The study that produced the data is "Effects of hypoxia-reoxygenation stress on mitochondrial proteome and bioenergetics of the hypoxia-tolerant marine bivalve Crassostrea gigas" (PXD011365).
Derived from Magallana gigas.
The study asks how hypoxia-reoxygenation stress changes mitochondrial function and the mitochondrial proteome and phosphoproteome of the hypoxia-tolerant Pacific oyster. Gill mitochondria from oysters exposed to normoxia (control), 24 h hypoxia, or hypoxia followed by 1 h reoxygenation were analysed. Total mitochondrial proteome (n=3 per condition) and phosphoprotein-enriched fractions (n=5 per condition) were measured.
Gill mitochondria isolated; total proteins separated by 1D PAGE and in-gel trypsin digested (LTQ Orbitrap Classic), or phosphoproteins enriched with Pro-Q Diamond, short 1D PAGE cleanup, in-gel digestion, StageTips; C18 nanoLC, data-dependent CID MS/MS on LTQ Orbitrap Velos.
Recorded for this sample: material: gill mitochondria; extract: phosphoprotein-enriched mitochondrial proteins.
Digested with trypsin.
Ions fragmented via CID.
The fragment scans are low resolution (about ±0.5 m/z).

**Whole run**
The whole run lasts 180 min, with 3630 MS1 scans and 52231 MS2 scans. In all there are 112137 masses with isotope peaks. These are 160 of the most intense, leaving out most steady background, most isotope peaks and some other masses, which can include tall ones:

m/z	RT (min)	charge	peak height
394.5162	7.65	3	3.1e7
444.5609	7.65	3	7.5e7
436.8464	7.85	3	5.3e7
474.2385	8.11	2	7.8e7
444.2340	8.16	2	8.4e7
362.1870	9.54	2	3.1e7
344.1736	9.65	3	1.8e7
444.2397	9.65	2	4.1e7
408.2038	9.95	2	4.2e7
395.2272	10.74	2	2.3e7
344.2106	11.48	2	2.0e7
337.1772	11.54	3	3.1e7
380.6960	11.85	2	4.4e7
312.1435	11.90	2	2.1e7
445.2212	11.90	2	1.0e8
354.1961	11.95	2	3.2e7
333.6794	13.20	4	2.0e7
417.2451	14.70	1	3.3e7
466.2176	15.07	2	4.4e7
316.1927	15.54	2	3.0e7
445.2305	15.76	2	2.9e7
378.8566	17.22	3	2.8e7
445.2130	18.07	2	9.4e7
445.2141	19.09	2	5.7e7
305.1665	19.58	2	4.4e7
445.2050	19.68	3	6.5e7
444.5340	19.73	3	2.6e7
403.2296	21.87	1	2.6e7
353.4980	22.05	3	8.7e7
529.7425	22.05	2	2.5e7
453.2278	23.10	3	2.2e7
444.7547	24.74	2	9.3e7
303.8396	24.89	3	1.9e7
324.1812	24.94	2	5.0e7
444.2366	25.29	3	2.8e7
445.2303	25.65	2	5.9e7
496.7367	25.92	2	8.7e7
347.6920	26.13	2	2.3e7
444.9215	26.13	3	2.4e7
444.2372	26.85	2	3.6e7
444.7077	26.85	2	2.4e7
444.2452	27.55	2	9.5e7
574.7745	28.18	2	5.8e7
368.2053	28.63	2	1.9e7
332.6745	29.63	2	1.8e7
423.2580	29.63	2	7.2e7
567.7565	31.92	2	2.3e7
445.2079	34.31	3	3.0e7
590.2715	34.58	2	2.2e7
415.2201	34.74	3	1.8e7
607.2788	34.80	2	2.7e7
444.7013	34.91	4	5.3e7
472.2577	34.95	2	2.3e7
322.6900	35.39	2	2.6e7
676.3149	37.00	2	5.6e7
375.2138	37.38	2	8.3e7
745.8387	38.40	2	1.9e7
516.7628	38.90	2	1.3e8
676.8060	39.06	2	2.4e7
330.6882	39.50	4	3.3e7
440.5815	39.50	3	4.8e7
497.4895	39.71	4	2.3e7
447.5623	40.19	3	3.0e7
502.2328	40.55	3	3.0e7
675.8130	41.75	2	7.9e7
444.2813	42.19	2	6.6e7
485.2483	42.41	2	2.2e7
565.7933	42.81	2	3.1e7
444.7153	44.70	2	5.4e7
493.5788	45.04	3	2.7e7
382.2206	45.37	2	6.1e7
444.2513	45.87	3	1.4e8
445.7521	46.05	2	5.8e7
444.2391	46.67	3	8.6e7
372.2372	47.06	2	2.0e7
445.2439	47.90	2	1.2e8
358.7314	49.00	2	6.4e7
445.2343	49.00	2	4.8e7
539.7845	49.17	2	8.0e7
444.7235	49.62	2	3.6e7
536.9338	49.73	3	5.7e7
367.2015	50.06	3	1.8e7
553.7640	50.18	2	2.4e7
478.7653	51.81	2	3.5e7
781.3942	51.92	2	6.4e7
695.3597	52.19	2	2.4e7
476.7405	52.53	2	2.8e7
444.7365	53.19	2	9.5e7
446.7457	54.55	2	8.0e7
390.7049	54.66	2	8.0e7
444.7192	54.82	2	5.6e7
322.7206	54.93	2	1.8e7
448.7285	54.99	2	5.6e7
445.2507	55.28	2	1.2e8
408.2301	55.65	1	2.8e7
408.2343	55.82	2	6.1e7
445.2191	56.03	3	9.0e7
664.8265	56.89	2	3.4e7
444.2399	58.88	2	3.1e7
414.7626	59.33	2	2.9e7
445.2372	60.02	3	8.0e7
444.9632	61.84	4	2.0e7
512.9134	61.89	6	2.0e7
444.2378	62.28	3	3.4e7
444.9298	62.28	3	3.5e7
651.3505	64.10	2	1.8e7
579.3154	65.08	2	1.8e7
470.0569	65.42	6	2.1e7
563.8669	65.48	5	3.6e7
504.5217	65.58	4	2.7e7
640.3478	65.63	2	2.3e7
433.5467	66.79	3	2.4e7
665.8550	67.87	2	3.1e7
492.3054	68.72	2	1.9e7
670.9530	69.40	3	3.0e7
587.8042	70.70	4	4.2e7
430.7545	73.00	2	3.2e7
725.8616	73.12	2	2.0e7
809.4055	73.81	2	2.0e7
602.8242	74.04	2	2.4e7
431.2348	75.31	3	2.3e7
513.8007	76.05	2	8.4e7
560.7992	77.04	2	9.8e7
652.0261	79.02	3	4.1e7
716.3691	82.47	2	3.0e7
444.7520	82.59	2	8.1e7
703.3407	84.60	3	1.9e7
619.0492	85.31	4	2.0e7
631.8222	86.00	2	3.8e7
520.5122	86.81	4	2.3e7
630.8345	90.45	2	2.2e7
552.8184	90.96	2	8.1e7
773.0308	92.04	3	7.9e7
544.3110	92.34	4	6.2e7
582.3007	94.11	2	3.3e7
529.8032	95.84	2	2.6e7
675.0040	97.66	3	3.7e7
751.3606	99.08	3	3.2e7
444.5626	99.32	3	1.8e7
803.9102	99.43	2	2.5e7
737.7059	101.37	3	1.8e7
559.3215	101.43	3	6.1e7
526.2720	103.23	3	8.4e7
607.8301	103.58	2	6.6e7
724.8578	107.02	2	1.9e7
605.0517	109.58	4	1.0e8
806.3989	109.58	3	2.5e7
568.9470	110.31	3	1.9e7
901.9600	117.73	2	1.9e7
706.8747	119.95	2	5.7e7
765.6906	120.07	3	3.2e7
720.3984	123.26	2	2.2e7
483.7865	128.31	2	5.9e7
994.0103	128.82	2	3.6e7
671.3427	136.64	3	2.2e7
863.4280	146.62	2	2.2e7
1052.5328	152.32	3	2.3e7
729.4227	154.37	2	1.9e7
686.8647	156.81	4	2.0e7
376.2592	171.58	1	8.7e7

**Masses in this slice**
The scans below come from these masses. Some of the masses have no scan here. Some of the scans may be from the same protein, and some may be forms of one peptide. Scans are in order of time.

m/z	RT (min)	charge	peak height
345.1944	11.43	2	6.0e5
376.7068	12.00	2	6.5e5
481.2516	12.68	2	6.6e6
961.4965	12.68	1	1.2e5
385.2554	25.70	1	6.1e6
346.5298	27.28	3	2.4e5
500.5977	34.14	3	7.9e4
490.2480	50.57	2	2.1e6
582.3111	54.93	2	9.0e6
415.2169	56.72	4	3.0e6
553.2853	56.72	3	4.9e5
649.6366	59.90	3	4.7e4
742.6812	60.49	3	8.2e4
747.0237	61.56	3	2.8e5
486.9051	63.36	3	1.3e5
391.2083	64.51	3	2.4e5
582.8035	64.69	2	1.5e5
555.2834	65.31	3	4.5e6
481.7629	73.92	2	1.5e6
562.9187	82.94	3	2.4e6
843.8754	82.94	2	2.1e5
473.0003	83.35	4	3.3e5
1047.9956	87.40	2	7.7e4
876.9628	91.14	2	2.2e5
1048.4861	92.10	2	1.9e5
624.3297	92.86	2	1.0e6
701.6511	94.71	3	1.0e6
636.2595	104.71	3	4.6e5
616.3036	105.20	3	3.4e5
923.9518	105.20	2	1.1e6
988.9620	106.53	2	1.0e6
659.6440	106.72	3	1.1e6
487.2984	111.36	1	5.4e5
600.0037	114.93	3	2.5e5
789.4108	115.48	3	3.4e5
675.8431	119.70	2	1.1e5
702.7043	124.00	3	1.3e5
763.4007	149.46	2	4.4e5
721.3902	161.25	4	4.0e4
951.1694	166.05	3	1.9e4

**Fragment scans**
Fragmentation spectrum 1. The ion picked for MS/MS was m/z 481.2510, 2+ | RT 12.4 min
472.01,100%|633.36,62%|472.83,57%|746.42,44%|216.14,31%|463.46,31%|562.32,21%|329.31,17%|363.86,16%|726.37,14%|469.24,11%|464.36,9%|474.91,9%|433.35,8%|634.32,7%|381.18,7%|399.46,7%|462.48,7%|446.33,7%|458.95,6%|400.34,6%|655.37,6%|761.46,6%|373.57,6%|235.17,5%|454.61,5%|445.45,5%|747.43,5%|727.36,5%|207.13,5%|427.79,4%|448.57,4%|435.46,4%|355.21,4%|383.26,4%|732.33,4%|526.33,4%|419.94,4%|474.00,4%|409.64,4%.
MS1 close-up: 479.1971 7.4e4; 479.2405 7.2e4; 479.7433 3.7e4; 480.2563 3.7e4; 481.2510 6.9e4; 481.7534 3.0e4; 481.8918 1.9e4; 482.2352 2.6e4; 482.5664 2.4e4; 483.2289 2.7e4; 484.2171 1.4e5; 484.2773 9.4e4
Identified fragments:
y4: 433.35
y5: 562.32
y6: 633.36
y7: 746.42
b2: 216.14
b3: 329.31
b4-NH3: 383.26
precursor-H2O²⁺: 472.01
y6 13C: 634.32
y7 13C: 747.43
Potential peptides:
- TNIAEQTGK | 99%

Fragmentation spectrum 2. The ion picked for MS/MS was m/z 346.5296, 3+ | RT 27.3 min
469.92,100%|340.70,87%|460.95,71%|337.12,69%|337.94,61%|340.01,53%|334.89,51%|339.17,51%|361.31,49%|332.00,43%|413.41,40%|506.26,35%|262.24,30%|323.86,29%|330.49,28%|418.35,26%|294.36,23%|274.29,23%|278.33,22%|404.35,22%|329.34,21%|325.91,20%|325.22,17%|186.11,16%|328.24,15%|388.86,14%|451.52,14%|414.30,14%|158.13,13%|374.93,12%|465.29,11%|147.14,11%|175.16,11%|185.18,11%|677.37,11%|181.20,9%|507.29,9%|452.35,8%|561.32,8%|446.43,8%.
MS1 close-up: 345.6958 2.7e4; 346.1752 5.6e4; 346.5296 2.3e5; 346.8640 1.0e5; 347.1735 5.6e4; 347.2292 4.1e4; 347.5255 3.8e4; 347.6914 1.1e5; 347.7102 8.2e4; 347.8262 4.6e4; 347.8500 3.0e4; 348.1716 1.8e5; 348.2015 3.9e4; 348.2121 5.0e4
Identified fragments:
y1: 175.16
y2: 262.24
y3: 361.31
y3²⁺: 181.20
y5²⁺: 294.36
y7²⁺: 413.41
y8²⁺: 469.92
b6: 677.37
b7²⁺: 388.86
y1-NH3: 158.13
a2: 185.18
precursor-H2O³⁺: 340.70
Potential peptides:
- VLHTPEVSR | 99%

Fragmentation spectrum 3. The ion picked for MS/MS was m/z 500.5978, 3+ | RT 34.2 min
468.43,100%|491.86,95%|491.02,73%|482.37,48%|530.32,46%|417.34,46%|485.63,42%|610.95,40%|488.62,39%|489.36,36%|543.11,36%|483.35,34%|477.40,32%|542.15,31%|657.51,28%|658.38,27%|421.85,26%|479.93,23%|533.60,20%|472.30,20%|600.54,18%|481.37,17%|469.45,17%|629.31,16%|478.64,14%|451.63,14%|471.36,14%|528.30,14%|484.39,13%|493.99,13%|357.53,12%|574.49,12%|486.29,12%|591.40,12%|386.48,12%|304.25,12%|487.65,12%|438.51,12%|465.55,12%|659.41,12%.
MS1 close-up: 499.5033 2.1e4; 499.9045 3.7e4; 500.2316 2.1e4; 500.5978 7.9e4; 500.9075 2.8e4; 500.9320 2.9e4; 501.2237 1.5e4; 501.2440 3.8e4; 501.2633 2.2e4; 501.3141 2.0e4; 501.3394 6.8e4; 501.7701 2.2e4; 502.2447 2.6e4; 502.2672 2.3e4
Identified fragments:
y2: 304.25
y3: 417.34
y4: 530.32
b5: 600.54
b7²⁺: 421.85
Potential peptides:
- KVEQDNQQLLER | 99%

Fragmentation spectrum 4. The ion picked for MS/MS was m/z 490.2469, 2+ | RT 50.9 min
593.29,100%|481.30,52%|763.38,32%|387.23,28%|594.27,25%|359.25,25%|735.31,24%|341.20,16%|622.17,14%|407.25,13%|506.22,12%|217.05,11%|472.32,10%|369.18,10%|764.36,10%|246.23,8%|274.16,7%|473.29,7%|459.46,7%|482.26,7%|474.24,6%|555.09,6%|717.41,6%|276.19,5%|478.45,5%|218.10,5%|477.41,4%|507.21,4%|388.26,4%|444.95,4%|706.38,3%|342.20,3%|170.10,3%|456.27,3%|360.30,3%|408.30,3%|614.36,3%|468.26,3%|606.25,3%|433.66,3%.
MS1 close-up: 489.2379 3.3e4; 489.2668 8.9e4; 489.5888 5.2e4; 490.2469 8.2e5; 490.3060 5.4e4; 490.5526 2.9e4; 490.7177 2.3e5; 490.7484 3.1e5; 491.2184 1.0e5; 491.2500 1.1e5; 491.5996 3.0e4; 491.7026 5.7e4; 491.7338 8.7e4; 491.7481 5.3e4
Identified fragments:
y2: 276.19
y3: 407.25
y4: 506.22
y5: 593.29
y6: 706.38
y7: 763.38
b2: 217.05
b3: 274.16
b4: 387.23
b5: 474.24
b4-H2O: 369.18
b5-H2O: 456.27
a3: 246.23
a4: 359.25
precursor-H2O²⁺: 481.30
b4 13C: 388.26
y3 13C: 408.30
y4 13C: 507.21
y5 13C: 594.27
y7 13C: 764.36
Potential peptides:
- TDGISVMTR | 99%

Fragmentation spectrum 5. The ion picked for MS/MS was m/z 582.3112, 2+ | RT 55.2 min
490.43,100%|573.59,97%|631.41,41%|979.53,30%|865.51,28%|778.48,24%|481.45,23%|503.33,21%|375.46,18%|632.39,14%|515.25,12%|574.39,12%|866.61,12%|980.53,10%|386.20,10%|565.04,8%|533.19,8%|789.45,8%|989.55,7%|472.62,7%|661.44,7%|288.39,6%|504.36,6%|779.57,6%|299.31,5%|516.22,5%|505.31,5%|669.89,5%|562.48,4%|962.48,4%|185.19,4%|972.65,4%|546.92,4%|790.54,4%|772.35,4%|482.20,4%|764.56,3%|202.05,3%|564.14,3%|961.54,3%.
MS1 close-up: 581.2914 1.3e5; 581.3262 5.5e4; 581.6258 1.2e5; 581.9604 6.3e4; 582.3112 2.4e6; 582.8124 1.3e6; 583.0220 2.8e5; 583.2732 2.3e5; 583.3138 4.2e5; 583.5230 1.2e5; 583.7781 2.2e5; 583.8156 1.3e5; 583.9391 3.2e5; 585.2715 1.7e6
Identified fragments:
y2: 288.39
y3: 375.46
y4: 503.33
y5: 631.41
y6: 778.48
y7: 865.51
y8: 979.53
y8²⁺: 490.43
y9²⁺: 546.92
b2: 185.19
b3: 299.31
b4: 386.20
b5: 533.19
b6: 661.44
b7: 789.45
b9: 989.55
y8-NH3: 962.48
y8-H2O²⁺: 481.45
b5-H2O: 515.25
b7-NH3: 772.35
b9-NH3: 972.65
precursor-H2O²⁺: 573.59
y4 13C: 504.36
y5 13C: 632.39
y6 13C: 779.57
b7 13C: 790.54
y7 13C: 866.61
y8 13C: 980.53
Potential peptides:
- AINSFQQSLR | 99%

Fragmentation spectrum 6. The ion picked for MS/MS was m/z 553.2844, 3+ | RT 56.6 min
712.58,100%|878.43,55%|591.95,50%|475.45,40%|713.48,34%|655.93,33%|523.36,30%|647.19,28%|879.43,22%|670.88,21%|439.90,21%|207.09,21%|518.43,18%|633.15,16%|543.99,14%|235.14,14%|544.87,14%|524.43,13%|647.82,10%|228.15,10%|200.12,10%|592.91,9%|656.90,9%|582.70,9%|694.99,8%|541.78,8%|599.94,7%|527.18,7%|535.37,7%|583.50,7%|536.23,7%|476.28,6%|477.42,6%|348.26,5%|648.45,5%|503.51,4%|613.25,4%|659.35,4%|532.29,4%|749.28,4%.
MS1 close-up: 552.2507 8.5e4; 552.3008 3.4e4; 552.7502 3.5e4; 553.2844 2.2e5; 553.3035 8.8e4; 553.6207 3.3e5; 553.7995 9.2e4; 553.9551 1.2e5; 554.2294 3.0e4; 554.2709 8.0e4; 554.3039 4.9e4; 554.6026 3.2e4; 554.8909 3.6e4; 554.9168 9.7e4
Identified fragments:
y5: 659.35
y9²⁺: 523.36
y10²⁺: 591.95
y11²⁺: 655.93
y12²⁺: 712.58
b2: 235.14
b3: 348.26
b5: 613.25
a2: 207.09
Potential peptides:
- SFLQHPSMAEINKR | 90%

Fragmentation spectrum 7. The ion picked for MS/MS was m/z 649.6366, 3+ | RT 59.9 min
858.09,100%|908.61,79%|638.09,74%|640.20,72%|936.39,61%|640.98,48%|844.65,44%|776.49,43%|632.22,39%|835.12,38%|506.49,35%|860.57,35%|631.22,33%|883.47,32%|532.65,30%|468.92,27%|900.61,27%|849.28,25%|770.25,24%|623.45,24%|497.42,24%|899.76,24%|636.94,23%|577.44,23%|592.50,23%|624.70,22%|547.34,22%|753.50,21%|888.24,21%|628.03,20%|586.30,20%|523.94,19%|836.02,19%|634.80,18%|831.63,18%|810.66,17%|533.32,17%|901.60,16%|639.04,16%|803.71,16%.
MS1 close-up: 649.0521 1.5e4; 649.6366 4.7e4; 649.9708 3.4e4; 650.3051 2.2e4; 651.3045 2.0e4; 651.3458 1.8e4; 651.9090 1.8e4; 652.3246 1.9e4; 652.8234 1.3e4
Identified fragments:
y5: 547.34
y7: 776.49
y8: 936.39
y8²⁺: 468.92
y9²⁺: 532.65
y15²⁺: 858.09
y16²⁺: 908.61
b7: 770.25
b8: 883.47
b9²⁺: 506.49
b10²⁺: 586.30
b15²⁺: 844.65
b9-H2O²⁺: 497.42
b10-H2O²⁺: 577.44
Potential peptides:
- MTGIHTEIQC[Carbamidomethyl]NDATDLK | 99%

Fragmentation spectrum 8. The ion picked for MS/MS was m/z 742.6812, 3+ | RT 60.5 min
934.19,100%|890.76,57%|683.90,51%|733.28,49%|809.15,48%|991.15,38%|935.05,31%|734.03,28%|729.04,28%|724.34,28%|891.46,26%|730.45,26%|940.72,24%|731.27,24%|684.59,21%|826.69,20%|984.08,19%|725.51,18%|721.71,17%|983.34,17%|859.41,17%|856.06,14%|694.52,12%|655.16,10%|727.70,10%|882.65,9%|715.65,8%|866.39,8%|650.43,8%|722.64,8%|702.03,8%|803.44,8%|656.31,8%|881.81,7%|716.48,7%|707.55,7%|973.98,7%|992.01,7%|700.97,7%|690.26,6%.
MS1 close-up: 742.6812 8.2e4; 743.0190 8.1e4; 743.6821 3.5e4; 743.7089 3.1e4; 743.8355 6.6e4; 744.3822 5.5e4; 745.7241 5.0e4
Identified fragments:
y12²⁺: 700.97
y14²⁺: 809.15
y16²⁺: 934.19
y17²⁺: 984.08
b13²⁺: 702.03
b16²⁺ or y15²⁺: 890.76
Potential peptides:
- TGTVSYC[Carbamidomethyl]GTSLN[Deamidated]C[Carbamidomethyl]QHIAVTR | 35%
- TGTVSYC[Carbamidomethyl]GTSLNC[Carbamidomethyl]Q[Deamidated]HIAVTR | 25%

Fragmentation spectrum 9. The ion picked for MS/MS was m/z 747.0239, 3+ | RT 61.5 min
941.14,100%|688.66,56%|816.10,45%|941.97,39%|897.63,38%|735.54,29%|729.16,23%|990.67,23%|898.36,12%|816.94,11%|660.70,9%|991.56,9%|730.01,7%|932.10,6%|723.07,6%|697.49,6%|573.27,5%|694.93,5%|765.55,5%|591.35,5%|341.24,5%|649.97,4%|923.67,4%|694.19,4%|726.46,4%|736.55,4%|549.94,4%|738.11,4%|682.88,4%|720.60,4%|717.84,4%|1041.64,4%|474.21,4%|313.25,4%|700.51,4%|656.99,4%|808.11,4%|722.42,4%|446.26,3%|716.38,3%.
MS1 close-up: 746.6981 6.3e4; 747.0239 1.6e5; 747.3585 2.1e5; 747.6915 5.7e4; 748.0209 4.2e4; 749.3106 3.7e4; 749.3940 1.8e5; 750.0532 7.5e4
Identified fragments:
y9²⁺: 549.94
y11²⁺: 649.97
y12²⁺: 700.51
y13²⁺: 729.16
y14²⁺: 816.10
y16²⁺: 941.14
y17²⁺: 990.67
y17³⁺: 660.70
b4-H2O: 341.24
b6-H2O: 591.35
y15²⁺ or b16²⁺: 897.63
Potential peptides:
- TGTVSYC[Propionamide]GTSLNC[Carbamidomethyl]QHIAVTR | 35%

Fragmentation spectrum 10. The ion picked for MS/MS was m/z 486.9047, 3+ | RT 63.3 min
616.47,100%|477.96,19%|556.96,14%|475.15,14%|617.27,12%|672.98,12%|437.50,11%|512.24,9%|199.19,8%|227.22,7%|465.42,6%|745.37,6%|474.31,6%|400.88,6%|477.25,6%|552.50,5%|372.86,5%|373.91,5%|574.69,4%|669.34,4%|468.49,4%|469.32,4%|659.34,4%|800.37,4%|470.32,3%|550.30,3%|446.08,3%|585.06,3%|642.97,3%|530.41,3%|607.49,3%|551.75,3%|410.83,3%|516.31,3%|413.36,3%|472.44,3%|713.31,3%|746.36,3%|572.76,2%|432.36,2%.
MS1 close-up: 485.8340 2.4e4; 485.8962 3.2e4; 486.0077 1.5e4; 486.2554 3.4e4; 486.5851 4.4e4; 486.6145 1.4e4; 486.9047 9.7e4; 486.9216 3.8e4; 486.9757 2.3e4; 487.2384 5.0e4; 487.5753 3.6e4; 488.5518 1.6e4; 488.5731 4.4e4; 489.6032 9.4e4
Identified fragments:
y5: 550.30
y6: 713.31
y7: 800.37
y7²⁺: 400.88
y8²⁺: 474.31
b4: 413.36
b6: 659.34
b5 or b9²⁺: 512.24
Potential peptides:
- HGAFVFSYNTSTK | 90%

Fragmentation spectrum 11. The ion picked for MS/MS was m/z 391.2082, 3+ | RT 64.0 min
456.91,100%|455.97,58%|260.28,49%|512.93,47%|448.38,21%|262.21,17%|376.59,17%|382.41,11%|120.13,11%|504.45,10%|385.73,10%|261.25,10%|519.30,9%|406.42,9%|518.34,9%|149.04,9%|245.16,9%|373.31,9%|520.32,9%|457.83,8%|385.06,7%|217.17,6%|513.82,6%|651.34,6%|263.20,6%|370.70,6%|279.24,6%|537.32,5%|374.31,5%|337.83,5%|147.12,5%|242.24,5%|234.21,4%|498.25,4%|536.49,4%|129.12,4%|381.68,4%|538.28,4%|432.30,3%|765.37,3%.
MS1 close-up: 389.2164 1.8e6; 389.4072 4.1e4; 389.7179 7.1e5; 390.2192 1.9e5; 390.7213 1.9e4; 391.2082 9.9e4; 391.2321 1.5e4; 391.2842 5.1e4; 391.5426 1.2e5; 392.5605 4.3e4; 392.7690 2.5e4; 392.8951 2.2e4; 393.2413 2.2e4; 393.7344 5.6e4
Identified fragments:
y1: 147.12
y2: 260.28
y4: 432.30
y6²⁺: 337.83
y7²⁺: 406.42
y8²⁺: 455.97
y9²⁺: 512.93
b2: 262.21
b4: 498.25
b6²⁺: 370.70
b8²⁺: 456.91
y1-H2O: 129.12
y2-H2O: 242.24
b2-NH3: 245.16
a2: 234.21
b9-H2O²⁺ or y9-NH3²⁺: 504.45
Imm-F: 120.13
Potential peptides:
- FNVHIEGDLK | 99%

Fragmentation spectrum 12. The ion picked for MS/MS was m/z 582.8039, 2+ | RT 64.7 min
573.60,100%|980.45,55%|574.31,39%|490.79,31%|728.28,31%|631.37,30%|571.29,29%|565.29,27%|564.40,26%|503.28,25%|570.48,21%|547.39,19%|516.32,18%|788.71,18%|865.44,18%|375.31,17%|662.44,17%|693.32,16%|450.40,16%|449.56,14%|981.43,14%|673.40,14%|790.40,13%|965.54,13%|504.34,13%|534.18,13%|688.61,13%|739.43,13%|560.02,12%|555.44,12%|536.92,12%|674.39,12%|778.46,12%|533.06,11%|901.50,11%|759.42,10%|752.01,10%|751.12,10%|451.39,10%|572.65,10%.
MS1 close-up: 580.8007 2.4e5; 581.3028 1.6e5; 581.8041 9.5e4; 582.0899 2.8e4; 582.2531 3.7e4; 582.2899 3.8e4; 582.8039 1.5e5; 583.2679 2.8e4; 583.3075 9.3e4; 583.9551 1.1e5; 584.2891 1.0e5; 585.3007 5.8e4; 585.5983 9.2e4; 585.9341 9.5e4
Compared with scan 5, the neutral mass is about 0.99 Da heavier. Recurring here: scan 5's y3, y4, y5, y6, y7, y8²⁺ and y9²⁺.
Identified fragments:
y3: 375.31
y4: 503.28
y5: 631.37
y6: 778.46
y7: 865.44
y8: 980.45
y8²⁺: 490.79
y9²⁺: 547.39
b5: 534.18
b6: 662.44
b7: 790.40
b5-H2O: 516.32
precursor-H2O²⁺: 573.60
y8 13C: 981.43
Potential peptides:
- AIN[Deamidated]SFQQSLR | 99%

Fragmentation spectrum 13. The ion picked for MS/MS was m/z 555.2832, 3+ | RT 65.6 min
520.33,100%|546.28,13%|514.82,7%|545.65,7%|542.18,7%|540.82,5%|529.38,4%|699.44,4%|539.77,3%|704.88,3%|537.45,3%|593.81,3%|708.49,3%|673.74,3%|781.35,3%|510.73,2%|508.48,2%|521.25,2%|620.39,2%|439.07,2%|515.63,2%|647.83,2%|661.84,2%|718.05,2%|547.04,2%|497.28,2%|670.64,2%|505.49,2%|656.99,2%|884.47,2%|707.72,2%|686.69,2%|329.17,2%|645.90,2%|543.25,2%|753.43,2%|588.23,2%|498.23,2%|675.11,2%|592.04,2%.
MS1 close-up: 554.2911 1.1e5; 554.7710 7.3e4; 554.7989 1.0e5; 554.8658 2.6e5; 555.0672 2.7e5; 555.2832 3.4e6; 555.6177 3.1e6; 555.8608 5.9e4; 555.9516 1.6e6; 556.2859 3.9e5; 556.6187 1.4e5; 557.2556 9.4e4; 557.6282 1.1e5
Identified fragments: none
Potential peptides: unknown

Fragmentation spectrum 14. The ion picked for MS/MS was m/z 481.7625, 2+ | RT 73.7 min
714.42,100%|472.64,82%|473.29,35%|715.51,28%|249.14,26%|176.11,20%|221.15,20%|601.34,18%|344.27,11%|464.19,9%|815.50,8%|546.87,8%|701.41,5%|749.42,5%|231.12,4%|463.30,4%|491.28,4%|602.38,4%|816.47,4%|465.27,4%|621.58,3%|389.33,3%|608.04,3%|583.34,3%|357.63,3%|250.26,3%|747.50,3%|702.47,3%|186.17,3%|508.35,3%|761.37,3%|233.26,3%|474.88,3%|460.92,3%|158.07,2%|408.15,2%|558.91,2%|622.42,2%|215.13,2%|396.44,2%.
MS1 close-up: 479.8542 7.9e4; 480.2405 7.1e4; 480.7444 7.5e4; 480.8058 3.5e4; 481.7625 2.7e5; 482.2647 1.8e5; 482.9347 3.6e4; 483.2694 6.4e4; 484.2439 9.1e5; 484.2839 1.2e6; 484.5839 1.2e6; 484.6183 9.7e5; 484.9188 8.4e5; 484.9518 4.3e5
Identified fragments:
y5: 601.34
y6: 714.42
y7: 815.50
b2: 249.14
b4: 491.28
b6: 701.41
b7: 816.47
y5-H2O: 583.34
b2-H2O: 231.12
b3-H2O: 344.27
a2: 221.15
a4: 463.30
precursor-H2O²⁺: 472.64
y5 13C: 602.38
b6 13C: 702.47
y6 13C: 715.51
Potential peptides:
- FTLEPIDK | 99%

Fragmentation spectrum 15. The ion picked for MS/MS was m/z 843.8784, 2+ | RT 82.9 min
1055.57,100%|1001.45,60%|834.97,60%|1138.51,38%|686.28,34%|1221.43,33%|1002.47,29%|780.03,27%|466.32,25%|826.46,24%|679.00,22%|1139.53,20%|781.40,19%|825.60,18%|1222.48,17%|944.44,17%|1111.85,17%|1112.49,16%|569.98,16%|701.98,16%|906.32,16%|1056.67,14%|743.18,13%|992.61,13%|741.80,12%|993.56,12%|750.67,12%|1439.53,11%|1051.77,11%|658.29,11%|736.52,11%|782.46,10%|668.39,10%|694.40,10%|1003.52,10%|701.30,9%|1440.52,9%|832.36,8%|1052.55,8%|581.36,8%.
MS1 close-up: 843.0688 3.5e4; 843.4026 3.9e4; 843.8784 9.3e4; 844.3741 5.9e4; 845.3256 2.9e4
Identified fragments:
y4: 466.32
y5: 581.36
y6: 694.40
y7: 781.40
y8: 944.44
y9: 1001.45
y10: 1138.51
y10²⁺: 569.98
y12²⁺: 679.00
y13²⁺: 736.52
y14²⁺: 780.03
b7: 686.28
b8: 743.18
b9: 906.32
b12: 1221.43
b14: 1439.53
a7: 658.29
precursor-H2O²⁺: 834.97
y7 13C: 782.46
y9 13C: 1002.47
y10 13C: 1139.53
b12 13C: 1222.48
b14 13C: 1440.52
Potential peptides:
- GASDSMHGYSLDFATK | 99%

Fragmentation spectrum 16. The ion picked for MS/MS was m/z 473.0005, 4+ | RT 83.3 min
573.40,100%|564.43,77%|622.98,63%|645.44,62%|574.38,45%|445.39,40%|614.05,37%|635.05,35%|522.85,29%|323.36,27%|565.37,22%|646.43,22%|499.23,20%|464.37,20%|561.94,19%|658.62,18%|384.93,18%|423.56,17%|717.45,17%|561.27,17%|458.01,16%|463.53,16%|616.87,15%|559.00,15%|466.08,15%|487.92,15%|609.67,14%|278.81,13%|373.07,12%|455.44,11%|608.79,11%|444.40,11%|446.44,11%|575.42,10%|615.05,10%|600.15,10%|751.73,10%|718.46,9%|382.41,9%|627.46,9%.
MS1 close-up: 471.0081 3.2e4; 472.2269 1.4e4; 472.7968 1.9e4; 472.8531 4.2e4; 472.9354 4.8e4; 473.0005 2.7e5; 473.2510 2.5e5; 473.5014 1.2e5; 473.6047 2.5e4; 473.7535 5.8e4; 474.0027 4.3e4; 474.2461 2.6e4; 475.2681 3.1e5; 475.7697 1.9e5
Identified fragments:
y4: 445.39
y6: 645.44
y6²⁺: 323.36
y9²⁺: 487.92
y10²⁺: 561.27
y11²⁺: 635.05
b6²⁺: 384.93
b9²⁺: 573.40
b10²⁺: 622.98
b11²⁺: 658.62
b13²⁺: 751.73
y6-H2O: 627.46
b9-H2O²⁺: 564.43
b10-H2O²⁺: 614.05
y4 13C: 446.44
y6 13C: 646.43
Potential peptides:
- HKEPEFFE[Methyl]SVAEGLKK | 75%

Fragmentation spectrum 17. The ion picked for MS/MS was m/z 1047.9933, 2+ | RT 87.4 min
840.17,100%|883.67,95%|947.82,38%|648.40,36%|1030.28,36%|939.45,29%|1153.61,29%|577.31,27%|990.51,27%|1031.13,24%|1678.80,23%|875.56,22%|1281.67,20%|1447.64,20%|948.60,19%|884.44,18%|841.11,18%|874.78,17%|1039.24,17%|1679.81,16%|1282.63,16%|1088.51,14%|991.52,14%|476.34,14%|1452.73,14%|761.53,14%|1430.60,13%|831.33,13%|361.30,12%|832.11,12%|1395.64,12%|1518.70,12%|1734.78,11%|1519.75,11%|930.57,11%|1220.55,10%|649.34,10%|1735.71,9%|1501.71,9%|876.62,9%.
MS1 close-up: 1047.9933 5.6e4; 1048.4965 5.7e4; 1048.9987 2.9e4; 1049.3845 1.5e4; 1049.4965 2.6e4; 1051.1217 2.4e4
Identified fragments:
y3: 361.30
y4: 476.34
y5: 577.31
y6: 648.40
y7: 761.53
y8: 875.56
y9: 990.51
y10: 1153.61
y12: 1281.67
y13: 1395.64
y14: 1452.73
y16: 1678.80
y16²⁺: 840.17
y17²⁺: 883.67
y18²⁺: 947.82
b12: 1220.55
b14: 1447.64
b15: 1518.70
b17: 1734.78
b11-NH3: 1088.51
b14-NH3: 1430.60
b15-NH3: 1501.71
precursor-H2O²⁺: 1039.24
y6 13C: 649.34
y8 13C: 876.62
y9 13C: 991.52
y12 13C: 1282.63
b15 13C: 1519.75
y16 13C: 1679.81
b17 13C: 1735.71
Potential peptides:
- TVESPEGNGAYDNLATDTKL | 99%

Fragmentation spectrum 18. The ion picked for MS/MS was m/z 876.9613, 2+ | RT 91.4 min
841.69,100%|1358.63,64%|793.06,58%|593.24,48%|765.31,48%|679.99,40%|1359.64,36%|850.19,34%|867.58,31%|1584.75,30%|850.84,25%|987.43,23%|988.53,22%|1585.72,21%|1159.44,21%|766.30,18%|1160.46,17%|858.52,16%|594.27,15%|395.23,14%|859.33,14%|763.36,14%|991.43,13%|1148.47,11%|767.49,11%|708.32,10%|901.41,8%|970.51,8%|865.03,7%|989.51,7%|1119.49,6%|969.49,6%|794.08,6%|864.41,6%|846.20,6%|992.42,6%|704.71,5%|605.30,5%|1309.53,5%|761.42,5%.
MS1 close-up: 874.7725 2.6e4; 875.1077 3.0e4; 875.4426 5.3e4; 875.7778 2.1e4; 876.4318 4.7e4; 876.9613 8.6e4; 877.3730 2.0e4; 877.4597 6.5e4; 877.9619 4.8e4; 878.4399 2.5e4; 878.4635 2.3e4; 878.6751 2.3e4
Identified fragments:
y9: 901.41
y10: 988.53
y11: 1148.47
y13: 1358.63
y13²⁺: 679.99
y15: 1584.75
y15²⁺: 793.06
y16²⁺: 841.69
b4: 395.23
b6: 605.30
b7: 765.31
b13: 1309.53
y10-H2O: 970.51
precursor-H2O²⁺: 867.58
b7 13C: 766.30
y10 13C: 989.51
y13 13C: 1359.64
y15 13C: 1585.72
Potential peptides:
- APPEPLC[Carbamidomethyl]SGASLEVVVK | 90%

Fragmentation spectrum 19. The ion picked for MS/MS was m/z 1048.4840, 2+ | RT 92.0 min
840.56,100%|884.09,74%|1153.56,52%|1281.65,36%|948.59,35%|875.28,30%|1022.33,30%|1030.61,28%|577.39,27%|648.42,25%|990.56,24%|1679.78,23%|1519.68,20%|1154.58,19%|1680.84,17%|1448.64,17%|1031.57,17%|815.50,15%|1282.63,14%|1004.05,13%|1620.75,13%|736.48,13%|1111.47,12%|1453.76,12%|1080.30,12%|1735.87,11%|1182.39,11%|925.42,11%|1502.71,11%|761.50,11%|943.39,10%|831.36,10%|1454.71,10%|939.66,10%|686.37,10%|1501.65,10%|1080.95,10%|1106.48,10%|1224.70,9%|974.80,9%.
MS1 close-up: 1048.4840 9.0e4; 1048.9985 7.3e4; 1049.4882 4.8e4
Relative to scan 17, this peptide measures about 0.98 Da heavier. Recurring here: scan 17's y5, y6, y7, y9, y10, y12, y16²⁺ and y17²⁺.
Identified fragments:
y5: 577.39
y6: 648.42
y7: 761.50
y9: 990.56
y10: 1153.56
y11: 1224.70
y12: 1281.65
y14: 1453.76
y16: 1679.78
y16²⁺: 840.56
y17²⁺: 884.09
y18²⁺: 948.59
b8: 815.50
b10: 943.39
b11: 1106.48
b14: 1448.64
b15: 1519.68
b16: 1620.75
b17: 1735.87
b10-H2O: 925.42
b15-H2O: 1501.65
b15-NH3: 1502.71
y10 13C: 1154.58
y12 13C: 1282.63
y14 13C: 1454.71
y16 13C: 1680.84
Potential peptides:
- TVESPEGN[Deamidated]GAYDNLATDTKL | 98%

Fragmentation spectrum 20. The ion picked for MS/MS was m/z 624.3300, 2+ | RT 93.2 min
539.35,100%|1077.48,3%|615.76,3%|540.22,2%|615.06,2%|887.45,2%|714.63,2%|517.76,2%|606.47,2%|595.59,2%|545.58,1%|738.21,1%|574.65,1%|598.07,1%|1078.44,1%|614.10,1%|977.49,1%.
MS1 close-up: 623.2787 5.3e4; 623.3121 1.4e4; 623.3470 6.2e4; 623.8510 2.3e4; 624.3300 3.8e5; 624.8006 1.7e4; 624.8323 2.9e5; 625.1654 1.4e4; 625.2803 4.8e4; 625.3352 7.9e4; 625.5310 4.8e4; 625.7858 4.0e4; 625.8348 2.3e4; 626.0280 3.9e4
Identified fragments:
y9: 1077.48
y9²⁺: 539.35
y9 13C: 1078.44
Potential peptides:
- VAPEIDSFELK | 65%

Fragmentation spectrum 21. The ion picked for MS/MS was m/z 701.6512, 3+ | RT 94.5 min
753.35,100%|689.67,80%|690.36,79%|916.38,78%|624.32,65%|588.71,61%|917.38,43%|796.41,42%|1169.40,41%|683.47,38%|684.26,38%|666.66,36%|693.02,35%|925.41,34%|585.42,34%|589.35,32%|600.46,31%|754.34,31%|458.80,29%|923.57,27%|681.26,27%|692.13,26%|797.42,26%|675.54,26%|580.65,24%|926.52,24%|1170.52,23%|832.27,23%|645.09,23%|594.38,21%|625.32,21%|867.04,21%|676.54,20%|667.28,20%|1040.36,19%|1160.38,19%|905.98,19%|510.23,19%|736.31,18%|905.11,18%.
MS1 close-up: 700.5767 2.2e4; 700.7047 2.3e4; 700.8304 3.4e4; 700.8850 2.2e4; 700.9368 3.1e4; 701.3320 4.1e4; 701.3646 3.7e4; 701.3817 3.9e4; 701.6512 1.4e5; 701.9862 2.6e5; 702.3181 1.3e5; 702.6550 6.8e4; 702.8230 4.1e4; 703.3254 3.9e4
Identified fragments:
y4: 510.23
y5: 624.32
y6: 753.35
y7: 916.38
y7²⁺: 458.80
y9: 1160.38
y9²⁺: 580.65
y10²⁺: 645.09
y14²⁺: 867.04
y15²⁺: 923.57
b10²⁺: 594.38
b7-H2O: 796.41
b11-NH3²⁺ or b11-H2O²⁺: 667.28
y6-NH3 or y12-H2O²⁺: 736.31
y5 13C: 625.32
y6 13C: 754.34
y7 13C: 917.38
Potential peptides:
- EQLKDSIEDEYENSEFK | 99%

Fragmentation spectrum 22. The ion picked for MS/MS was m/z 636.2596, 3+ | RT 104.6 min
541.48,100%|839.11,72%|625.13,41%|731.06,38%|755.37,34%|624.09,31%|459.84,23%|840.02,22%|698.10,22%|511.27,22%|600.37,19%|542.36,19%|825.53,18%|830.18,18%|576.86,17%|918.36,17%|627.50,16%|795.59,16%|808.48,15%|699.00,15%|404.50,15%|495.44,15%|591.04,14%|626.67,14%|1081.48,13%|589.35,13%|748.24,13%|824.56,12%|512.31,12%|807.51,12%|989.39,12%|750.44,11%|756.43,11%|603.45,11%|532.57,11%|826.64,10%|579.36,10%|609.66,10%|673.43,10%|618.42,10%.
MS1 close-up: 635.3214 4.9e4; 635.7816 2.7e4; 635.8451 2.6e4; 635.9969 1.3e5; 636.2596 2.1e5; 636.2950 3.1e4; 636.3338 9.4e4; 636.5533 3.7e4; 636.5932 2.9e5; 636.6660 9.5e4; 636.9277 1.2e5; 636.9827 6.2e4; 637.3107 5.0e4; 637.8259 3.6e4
Identified fragments:
y4: 511.27
y6: 755.37
y10²⁺: 624.09
y11²⁺: 673.43
y12²⁺: 731.06
y13²⁺: 795.59
y14²⁺: 839.11
b10²⁺: 576.86
b8²⁺ or y7²⁺: 459.84
y8²⁺ or b9²⁺: 495.44
y7 or b8: 918.36
y8 or b9: 989.39
y6 13C: 756.43
Potential peptides:
- DDSEDVKEAYDEFC[Carbamidomethyl]GK | 99%

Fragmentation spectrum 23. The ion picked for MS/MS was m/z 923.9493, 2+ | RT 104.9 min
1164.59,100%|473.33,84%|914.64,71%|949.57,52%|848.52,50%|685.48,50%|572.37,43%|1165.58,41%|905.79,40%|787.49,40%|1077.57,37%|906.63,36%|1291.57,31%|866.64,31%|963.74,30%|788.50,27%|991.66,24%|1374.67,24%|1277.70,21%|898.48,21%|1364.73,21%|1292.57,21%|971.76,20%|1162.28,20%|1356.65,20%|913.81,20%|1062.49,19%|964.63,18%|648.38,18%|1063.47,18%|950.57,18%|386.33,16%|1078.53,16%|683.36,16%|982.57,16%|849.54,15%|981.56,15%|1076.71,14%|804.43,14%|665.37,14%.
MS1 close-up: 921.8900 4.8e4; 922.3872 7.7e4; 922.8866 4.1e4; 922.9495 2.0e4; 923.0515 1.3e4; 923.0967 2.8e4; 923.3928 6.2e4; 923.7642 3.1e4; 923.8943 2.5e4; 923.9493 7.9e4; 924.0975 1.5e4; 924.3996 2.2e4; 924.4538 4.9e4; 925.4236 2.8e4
Identified fragments:
y4: 386.33
y5: 473.33
y6: 572.37
y7: 685.48
y8: 848.52
y9: 949.57
y10: 1077.57
y11: 1164.59
y12: 1277.70
y13: 1364.73
b6: 683.36
b8: 898.48
b12: 1374.67
b6-H2O: 665.37
b9-H2O: 981.56
b12-H2O: 1356.65
precursor-H2O²⁺: 914.64
y8 13C: 849.54
y9 13C: 950.57
y10 13C: 1078.53
y11 13C: 1165.58
Potential peptides:
- FYGDSLSQTYLVSGGPR | 99%

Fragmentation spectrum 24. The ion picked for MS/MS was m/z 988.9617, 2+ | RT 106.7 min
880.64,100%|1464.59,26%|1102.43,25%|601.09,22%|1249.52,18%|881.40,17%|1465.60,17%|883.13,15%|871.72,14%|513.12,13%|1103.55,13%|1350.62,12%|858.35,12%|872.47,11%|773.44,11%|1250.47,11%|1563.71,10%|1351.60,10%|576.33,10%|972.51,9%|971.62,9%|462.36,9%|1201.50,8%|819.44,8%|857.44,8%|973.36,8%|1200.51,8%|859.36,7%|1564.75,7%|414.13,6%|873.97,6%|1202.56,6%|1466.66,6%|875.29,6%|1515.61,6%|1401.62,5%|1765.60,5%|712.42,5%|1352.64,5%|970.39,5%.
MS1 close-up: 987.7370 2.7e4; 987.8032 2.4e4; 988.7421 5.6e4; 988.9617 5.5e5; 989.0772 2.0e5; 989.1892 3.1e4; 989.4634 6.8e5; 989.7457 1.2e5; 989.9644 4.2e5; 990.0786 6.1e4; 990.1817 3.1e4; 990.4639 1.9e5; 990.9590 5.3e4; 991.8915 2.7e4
Identified fragments:
y4: 462.36
y5: 576.33
y7: 819.44
y10: 1102.43
y11: 1249.52
y12: 1350.62
y13: 1464.59
y14: 1563.71
y16²⁺: 880.64
b4: 414.13
b5: 513.12
b8: 875.29
b13: 1401.62
b14: 1515.61
y8-H2O: 872.47
y9-NH3: 970.39
y14-H2O²⁺: 773.44
b8-H2O: 857.44
b8-NH3: 858.35
b9-H2O: 972.51
b8-NH3 13C: 859.36
y10 13C: 1103.55
y11 13C: 1250.47
y12 13C: 1351.60
y13 13C: 1465.60
y14 13C: 1564.75
Potential peptides:
- GC[Carbamidomethyl]PVVNTFDPANENPFAK | 99%

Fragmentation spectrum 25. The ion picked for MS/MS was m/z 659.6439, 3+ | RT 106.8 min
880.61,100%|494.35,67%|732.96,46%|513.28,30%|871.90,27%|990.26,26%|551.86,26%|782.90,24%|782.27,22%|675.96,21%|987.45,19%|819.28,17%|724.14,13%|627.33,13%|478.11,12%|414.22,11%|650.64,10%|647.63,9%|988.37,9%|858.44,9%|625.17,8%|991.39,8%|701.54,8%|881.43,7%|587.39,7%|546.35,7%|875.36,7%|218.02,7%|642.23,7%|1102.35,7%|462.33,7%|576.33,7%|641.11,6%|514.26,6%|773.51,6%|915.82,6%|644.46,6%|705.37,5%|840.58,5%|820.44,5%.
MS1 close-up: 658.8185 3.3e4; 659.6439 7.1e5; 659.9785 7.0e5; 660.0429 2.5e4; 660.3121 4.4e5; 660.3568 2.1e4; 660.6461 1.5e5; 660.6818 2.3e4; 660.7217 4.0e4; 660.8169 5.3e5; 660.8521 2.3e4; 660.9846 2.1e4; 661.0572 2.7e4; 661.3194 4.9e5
The same neutral mass as scan 24, in a different charge state and at about the same time. Recurring here: scan 24's b4, b5, b8, y4, y5 and y7.
Identified fragments:
y4: 462.33
y5: 576.33
y6: 705.37
y7: 819.28
y9: 987.45
y9²⁺: 494.35
y10²⁺: 551.86
y11²⁺: 625.17
y12²⁺: 675.96
y13²⁺: 732.96
y14²⁺: 782.27
b2: 218.02
b4: 414.22
b5: 513.28
b6: 627.33
b8: 875.36
b13²⁺: 701.54
b17²⁺: 915.82
y14-H2O²⁺: 773.51
b8-NH3: 858.44
y16²⁺ or b16²⁺: 880.61
b5 13C: 514.26
y7 13C: 820.44
y9 13C: 988.37
Potential peptides:
- GC[Carbamidomethyl]PVVNTFDPANENPFAK | 99%

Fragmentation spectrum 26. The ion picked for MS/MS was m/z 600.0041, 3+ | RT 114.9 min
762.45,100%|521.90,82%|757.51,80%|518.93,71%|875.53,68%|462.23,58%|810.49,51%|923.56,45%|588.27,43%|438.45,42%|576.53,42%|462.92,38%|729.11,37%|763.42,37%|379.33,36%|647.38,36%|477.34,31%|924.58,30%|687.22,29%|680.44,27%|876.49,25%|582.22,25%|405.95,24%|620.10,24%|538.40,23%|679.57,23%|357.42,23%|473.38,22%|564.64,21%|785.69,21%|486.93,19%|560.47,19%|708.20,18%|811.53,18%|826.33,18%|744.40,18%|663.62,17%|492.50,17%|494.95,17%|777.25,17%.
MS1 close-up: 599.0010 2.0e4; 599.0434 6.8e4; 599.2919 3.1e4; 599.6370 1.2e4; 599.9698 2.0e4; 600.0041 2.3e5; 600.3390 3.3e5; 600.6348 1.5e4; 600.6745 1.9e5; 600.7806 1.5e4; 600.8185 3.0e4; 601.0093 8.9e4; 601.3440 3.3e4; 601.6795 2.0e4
Identified fragments:
y4: 473.38
y5: 560.47
y6: 647.38
y7: 762.45
y8: 875.53
y8²⁺: 438.45
y9²⁺: 494.95
y14²⁺: 785.69
b7: 810.49
b7²⁺: 405.95
b8: 923.56
b8²⁺: 462.23
b9²⁺: 518.93
b10²⁺: 576.53
b11²⁺: 620.10
b12²⁺: 663.62
b14²⁺: 777.25
y7-H2O: 744.40
b6-NH3: 680.44
y7 13C: 763.42
b7 13C: 811.53
y8 13C: 876.49
b8 13C: 924.58
Potential peptides:
- DLKPENLLLDSSLNVK | 99%

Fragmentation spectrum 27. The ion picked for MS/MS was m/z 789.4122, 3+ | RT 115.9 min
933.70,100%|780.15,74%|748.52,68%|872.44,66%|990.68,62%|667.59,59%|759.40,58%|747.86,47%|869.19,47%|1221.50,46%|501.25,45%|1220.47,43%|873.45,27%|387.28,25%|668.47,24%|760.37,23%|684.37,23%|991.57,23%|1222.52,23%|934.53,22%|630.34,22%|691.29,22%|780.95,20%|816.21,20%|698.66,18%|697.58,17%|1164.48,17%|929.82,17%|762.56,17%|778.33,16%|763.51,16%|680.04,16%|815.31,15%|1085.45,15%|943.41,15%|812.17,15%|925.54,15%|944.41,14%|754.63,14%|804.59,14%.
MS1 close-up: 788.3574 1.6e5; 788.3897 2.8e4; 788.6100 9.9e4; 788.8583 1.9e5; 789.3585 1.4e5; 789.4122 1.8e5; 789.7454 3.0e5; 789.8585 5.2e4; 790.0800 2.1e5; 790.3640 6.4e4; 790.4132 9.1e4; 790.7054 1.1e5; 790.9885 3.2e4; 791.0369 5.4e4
Identified fragments:
y3: 387.28
y4: 501.25
y5: 630.34
y6: 759.40
y7: 872.44
y9: 1085.45
b6: 697.58
b8: 925.54
b13²⁺: 698.66
b14²⁺: 747.86
b15²⁺: 804.59
b16²⁺: 869.19
b17²⁺: 933.70
b18²⁺: 990.68
y6 13C: 760.37
y7 13C: 873.45
Potential peptides:
- NKVEIIEVEGVANVLEENPDR | 90%

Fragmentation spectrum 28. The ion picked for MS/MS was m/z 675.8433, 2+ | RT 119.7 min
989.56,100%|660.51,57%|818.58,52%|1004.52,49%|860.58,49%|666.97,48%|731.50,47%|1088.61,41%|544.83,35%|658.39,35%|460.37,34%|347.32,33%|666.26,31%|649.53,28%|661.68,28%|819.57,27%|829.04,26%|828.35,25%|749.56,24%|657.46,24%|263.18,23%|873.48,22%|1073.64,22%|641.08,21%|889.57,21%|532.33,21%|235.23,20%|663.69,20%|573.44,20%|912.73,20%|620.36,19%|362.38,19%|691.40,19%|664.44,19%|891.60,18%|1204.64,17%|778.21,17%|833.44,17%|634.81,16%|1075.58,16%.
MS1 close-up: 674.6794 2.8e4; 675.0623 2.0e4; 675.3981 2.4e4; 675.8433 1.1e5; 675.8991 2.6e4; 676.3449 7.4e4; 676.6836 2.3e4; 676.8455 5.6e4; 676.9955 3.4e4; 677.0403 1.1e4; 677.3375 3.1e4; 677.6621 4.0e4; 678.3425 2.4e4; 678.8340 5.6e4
Identified fragments:
y3: 347.32
y4: 460.37
y5: 573.44
y6: 660.51
y7: 731.50
y8: 860.58
y9: 989.56
y10: 1088.61
y10²⁺: 544.83
b2: 263.18
b3: 362.38
b5: 620.36
b6: 691.40
b8: 891.60
b9: 1004.52
b10: 1075.58
b11: 1204.64
b8-H2O: 873.48
a2: 235.23
precursor-H2O²⁺: 666.97
y6 13C: 661.68
Potential peptides:
- DFVEEASLLAEK | 99%

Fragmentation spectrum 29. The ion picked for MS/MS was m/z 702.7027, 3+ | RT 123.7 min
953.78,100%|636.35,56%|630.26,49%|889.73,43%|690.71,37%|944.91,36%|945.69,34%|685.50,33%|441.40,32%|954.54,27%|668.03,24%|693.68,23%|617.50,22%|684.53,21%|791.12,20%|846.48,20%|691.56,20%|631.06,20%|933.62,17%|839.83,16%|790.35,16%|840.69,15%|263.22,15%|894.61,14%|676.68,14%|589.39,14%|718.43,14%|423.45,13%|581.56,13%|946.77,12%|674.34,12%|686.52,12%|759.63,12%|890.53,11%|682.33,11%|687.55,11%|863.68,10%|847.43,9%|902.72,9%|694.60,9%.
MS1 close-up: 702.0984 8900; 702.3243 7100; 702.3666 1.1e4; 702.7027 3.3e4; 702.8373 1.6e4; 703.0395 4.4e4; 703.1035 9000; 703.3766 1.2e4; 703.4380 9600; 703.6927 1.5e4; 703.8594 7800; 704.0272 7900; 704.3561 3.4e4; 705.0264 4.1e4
Identified fragments:
y4: 589.39
y5: 718.43
y6: 846.48
y13²⁺: 790.35
y14²⁺: 839.83
y15²⁺: 889.73
y16²⁺: 953.78
y16³⁺: 636.35
b11²⁺: 581.56
b14²⁺: 759.63
y6 13C: 847.43
Potential peptides:
- TVQVVPHITDAVQEWVER | 90%

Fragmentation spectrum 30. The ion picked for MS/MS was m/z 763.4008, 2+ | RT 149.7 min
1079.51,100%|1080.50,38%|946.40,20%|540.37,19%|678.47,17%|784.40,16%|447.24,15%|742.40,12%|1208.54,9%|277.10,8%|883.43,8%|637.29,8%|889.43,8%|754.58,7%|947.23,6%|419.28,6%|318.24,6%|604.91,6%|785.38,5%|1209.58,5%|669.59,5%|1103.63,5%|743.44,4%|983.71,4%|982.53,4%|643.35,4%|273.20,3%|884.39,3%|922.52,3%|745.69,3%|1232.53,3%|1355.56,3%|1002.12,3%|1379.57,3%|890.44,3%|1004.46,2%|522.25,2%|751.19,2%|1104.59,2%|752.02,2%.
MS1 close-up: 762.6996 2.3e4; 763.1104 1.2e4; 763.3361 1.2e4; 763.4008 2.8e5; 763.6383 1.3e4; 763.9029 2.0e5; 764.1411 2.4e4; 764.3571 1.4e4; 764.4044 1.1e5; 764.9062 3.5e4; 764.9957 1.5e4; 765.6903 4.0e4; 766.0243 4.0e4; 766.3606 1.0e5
Identified fragments:
y4: 522.25
y5: 637.29
y6: 784.40
y7: 883.43
y8: 982.53
y9: 1079.51
y9²⁺: 540.37
y10: 1208.54
y10²⁺: 604.91
y11: 1355.56
y11²⁺: 678.47
b3: 318.24
b4: 447.24
b6: 643.35
b7: 742.40
b8: 889.43
b9: 1004.46
b10: 1103.63
b11: 1232.53
b12: 1379.57
y2-NH3: 277.10
a4: 419.28
precursor-H2O²⁺: 754.58
b7 13C: 743.44
y6 13C: 785.38
y7 13C: 884.39
b8 13C: 890.44
y9 13C: 1080.50
b10 13C: 1104.59
y10 13C: 1209.58
Potential peptides:
- GLFEPVVFDVEFK | 99%

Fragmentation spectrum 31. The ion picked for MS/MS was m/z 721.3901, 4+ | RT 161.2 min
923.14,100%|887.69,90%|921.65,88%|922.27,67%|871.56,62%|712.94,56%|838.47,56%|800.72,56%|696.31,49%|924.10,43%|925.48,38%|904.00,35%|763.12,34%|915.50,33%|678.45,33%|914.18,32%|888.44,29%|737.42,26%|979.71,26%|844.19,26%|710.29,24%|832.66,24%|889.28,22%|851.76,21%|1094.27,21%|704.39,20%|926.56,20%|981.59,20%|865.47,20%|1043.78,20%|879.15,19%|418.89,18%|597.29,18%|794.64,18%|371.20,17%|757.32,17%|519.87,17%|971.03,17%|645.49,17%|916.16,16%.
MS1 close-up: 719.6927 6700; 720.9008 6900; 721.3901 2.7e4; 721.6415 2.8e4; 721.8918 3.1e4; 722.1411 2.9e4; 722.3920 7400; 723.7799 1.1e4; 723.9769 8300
Identified fragments:
y7: 737.42
y15²⁺: 844.19
y16²⁺: 887.69
y17²⁺: 923.14
y18²⁺: 979.71
y20²⁺: 1043.78
y21²⁺: 1094.27
y22³⁺: 763.12
y23³⁺: 800.72
y24³⁺: 838.47
y25³⁺: 871.56
b3: 371.20
b5: 597.29
b9: 925.48
b10²⁺: 519.87
b24³⁺: 851.76
y13-H2O²⁺: 704.39
b19³⁺ or b6-H2O: 678.45
b6 or y20³⁺: 696.31
b9 13C: 926.56
Potential peptides:
- C[Propionamide]PVLLVTGALASFNHTVHTLAGFMLAK | 85%

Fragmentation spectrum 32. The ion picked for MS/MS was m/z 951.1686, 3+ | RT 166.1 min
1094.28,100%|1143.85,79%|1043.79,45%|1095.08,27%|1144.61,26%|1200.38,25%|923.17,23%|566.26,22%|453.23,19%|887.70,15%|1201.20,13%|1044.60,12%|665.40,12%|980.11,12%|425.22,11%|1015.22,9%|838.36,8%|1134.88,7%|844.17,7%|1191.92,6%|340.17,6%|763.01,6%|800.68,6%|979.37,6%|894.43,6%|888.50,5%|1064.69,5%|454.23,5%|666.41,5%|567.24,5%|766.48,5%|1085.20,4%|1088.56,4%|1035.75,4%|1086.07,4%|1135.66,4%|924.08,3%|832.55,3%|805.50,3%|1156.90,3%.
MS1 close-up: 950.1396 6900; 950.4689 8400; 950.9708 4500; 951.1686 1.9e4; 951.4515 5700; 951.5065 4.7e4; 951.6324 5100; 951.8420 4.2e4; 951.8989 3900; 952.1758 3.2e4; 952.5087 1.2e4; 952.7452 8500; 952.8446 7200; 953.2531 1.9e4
Compared with scan 31, the neutral mass is about 31.05 Da lighter. Recurring here: scan 31's y15²⁺, y16²⁺, y17²⁺, y20²⁺, y21²⁺ and y24³⁺. Moved by the same mass: scan 31's b3 to 340.17, b5 to 566.26, b9 to 894.43.
Identified fragments:
y10: 1088.56
y15²⁺: 844.17
y16²⁺: 887.70
y17²⁺: 923.17
y19²⁺: 1015.22
y20²⁺: 1043.79
y21²⁺: 1094.28
y22²⁺: 1143.85
y23²⁺: 1200.38
y24³⁺: 838.36
b3: 340.17
b4: 453.23
b5: 566.26
b6: 665.40
b7: 766.48
b9: 894.43
b8-H2O: 805.50
a4: 425.22
b4 13C: 454.23
b5 13C: 567.24
Potential peptides:
- C[Pyro-carbamidomethyl]PVLLVTGALASFNHTVHTLAGFMLAK | 70%

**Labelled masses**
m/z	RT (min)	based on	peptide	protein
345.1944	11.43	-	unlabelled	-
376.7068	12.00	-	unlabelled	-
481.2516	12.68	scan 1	TNIAEQTGK	Ndr family protein (A0A8W8J417)
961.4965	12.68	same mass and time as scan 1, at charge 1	TNIAEQTGK	Ndr family protein (A0A8W8J417)
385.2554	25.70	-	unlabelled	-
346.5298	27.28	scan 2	VLHTPEVSR	EH domain-containing protein 1 (K1PWB9)
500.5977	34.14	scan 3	KVEQDNQQLLER	Autophagy-related protein 16 domain-containing protein (A0A8W8IKC3)
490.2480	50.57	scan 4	TDGISVMTR	Integrin alpha second immunoglobulin-like domain-containing protein (A0A8W8M8W7)
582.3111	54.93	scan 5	AINSFQQSLR	Ndr family protein (A0A8W8J417)
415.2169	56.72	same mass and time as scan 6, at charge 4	SFLQHPSMAEINKR	Ndr family protein (A0A8W8J417)
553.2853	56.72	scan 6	SFLQHPSMAEINKR	Ndr family protein (A0A8W8J417)
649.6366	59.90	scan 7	MTGIHTEIQC[Carbamidomethyl]NDATDLK	Cofilin (K1PYB0)
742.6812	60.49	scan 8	TGTVSYC[Carbamidomethyl]GTSLN[Deamidated]C[Carbamidomethyl]QHIAVTR (only a guess)	Integrin alpha second immunoglobulin-like domain-containing protein (A0A8W8M8W7), if the peptide is right
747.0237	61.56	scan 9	TGTVSYC[Propionamide]GTSLNC[Carbamidomethyl]QHIAVTR (only a guess)	Integrin alpha second immunoglobulin-like domain-containing protein (A0A8W8M8W7), if the peptide is right
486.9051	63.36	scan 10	HGAFVFSYNTSTK	Guanine nucleotide-binding protein subunit alpha-12 (K1RBW4)
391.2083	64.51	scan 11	FNVHIEGDLK	Ndr family protein (A0A8W8J417)
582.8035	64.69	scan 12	AIN[Deamidated]SFQQSLR	Ndr family protein (A0A8W8J417)
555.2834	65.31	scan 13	unlabelled	-
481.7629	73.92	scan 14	FTLEPIDK	Integrin alpha second immunoglobulin-like domain-containing protein (A0A8W8M8W7)
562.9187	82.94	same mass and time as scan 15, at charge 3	GASDSMHGYSLDFATK	Integrin alpha second immunoglobulin-like domain-containing protein (A0A8W8M8W7)
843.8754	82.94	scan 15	GASDSMHGYSLDFATK	Integrin alpha second immunoglobulin-like domain-containing protein (A0A8W8M8W7)
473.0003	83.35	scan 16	HKEPEFFE[Methyl]SVAEGLKK (uncertain)	EH domain-containing protein 1 (K1PWB9), if the peptide is right
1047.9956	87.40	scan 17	TVESPEGNGAYDNLATDTKL	Ig-like domain-containing protein (A0A8W8KRN5)
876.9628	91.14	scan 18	APPEPLC[Carbamidomethyl]SGASLEVVVK	Integrin alpha second immunoglobulin-like domain-containing protein (A0A8W8M8W7)
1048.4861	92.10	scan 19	TVESPEGN[Deamidated]GAYDNLATDTKL	Ig-like domain-containing protein (A0A8W8KRN5)
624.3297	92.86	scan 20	VAPEIDSFELK (uncertain)	Integrin alpha second immunoglobulin-like domain-containing protein (A0A8W8M8W7), if the peptide is right
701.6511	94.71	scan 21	EQLKDSIEDEYENSEFK	Integrin alpha second immunoglobulin-like domain-containing protein (A0A8W8M8W7)
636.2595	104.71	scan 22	DDSEDVKEAYDEFC[Carbamidomethyl]GK	Cofilin (K1PYB0)
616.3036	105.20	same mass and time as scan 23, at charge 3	FYGDSLSQTYLVSGGPR	Integrin alpha second immunoglobulin-like domain-containing protein (A0A8W8M8W7)
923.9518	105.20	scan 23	FYGDSLSQTYLVSGGPR	Integrin alpha second immunoglobulin-like domain-containing protein (A0A8W8M8W7)
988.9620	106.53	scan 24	GC[Carbamidomethyl]PVVNTFDPANENPFAK	Integrin alpha second immunoglobulin-like domain-containing protein (A0A8W8M8W7)
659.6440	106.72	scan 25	GC[Carbamidomethyl]PVVNTFDPANENPFAK	Integrin alpha second immunoglobulin-like domain-containing protein (A0A8W8M8W7)
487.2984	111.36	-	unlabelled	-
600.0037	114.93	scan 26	DLKPENLLLDSSLNVK	non-specific serine/threonine protein kinase (J7HDW1)
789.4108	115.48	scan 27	NKVEIIEVEGVANVLEENPDR	Ndr family protein (A0A8W8J417)
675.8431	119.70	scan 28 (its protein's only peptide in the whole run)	DFVEEASLLAEK	beta-N-acetylhexosaminidase (A0A8W8NSB9) (rests on one peptide)
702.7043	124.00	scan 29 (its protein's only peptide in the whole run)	TVQVVPHITDAVQEWVER	CTP synthase (K1R0P8) (rests on one peptide)
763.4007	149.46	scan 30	GLFEPVVFDVEFK	Integrin alpha second immunoglobulin-like domain-containing protein (A0A8W8M8W7)
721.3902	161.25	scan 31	C[Propionamide]PVLLVTGALASFNHTVHTLAGFMLAK	Ndr family protein (A0A8W8J417)
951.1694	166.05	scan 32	C[Pyro-carbamidomethyl]PVLLVTGALASFNHTVHTLAGFMLAK (uncertain)	Ndr family protein (A0A8W8J417), if the peptide is right

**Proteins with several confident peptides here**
- Scans 1, 5, 6, 11, 12, 27 and 31: 6 peptides of Ndr family protein (A0A8W8J417, Magallana gigas). These scans cover residues 14-23, 44-57, 187-196, 215-223, 226-252 and 256-276 of its 358 residues. Scan 32 may belong here too.
- Scans 4, 14, 15, 18, 21, 23, 24, 25 and 30: 8 peptides of Integrin alpha second immunoglobulin-like domain-containing protein (A0A8W8M8W7, Magallana gigas). These scans cover residues 31-46, 243-259, 550-566, 574-586, 598-615, 938-945, 954-962 and 1065-1081 of its 1121 residues. Scans 8, 9 and 20 may belong here too.
- Scans 7 and 22: 2 peptides of Cofilin (CGI_10027462, K1PYB0, Magallana gigas). These scans cover residues 58-73 and 131-147 of its 161 residues.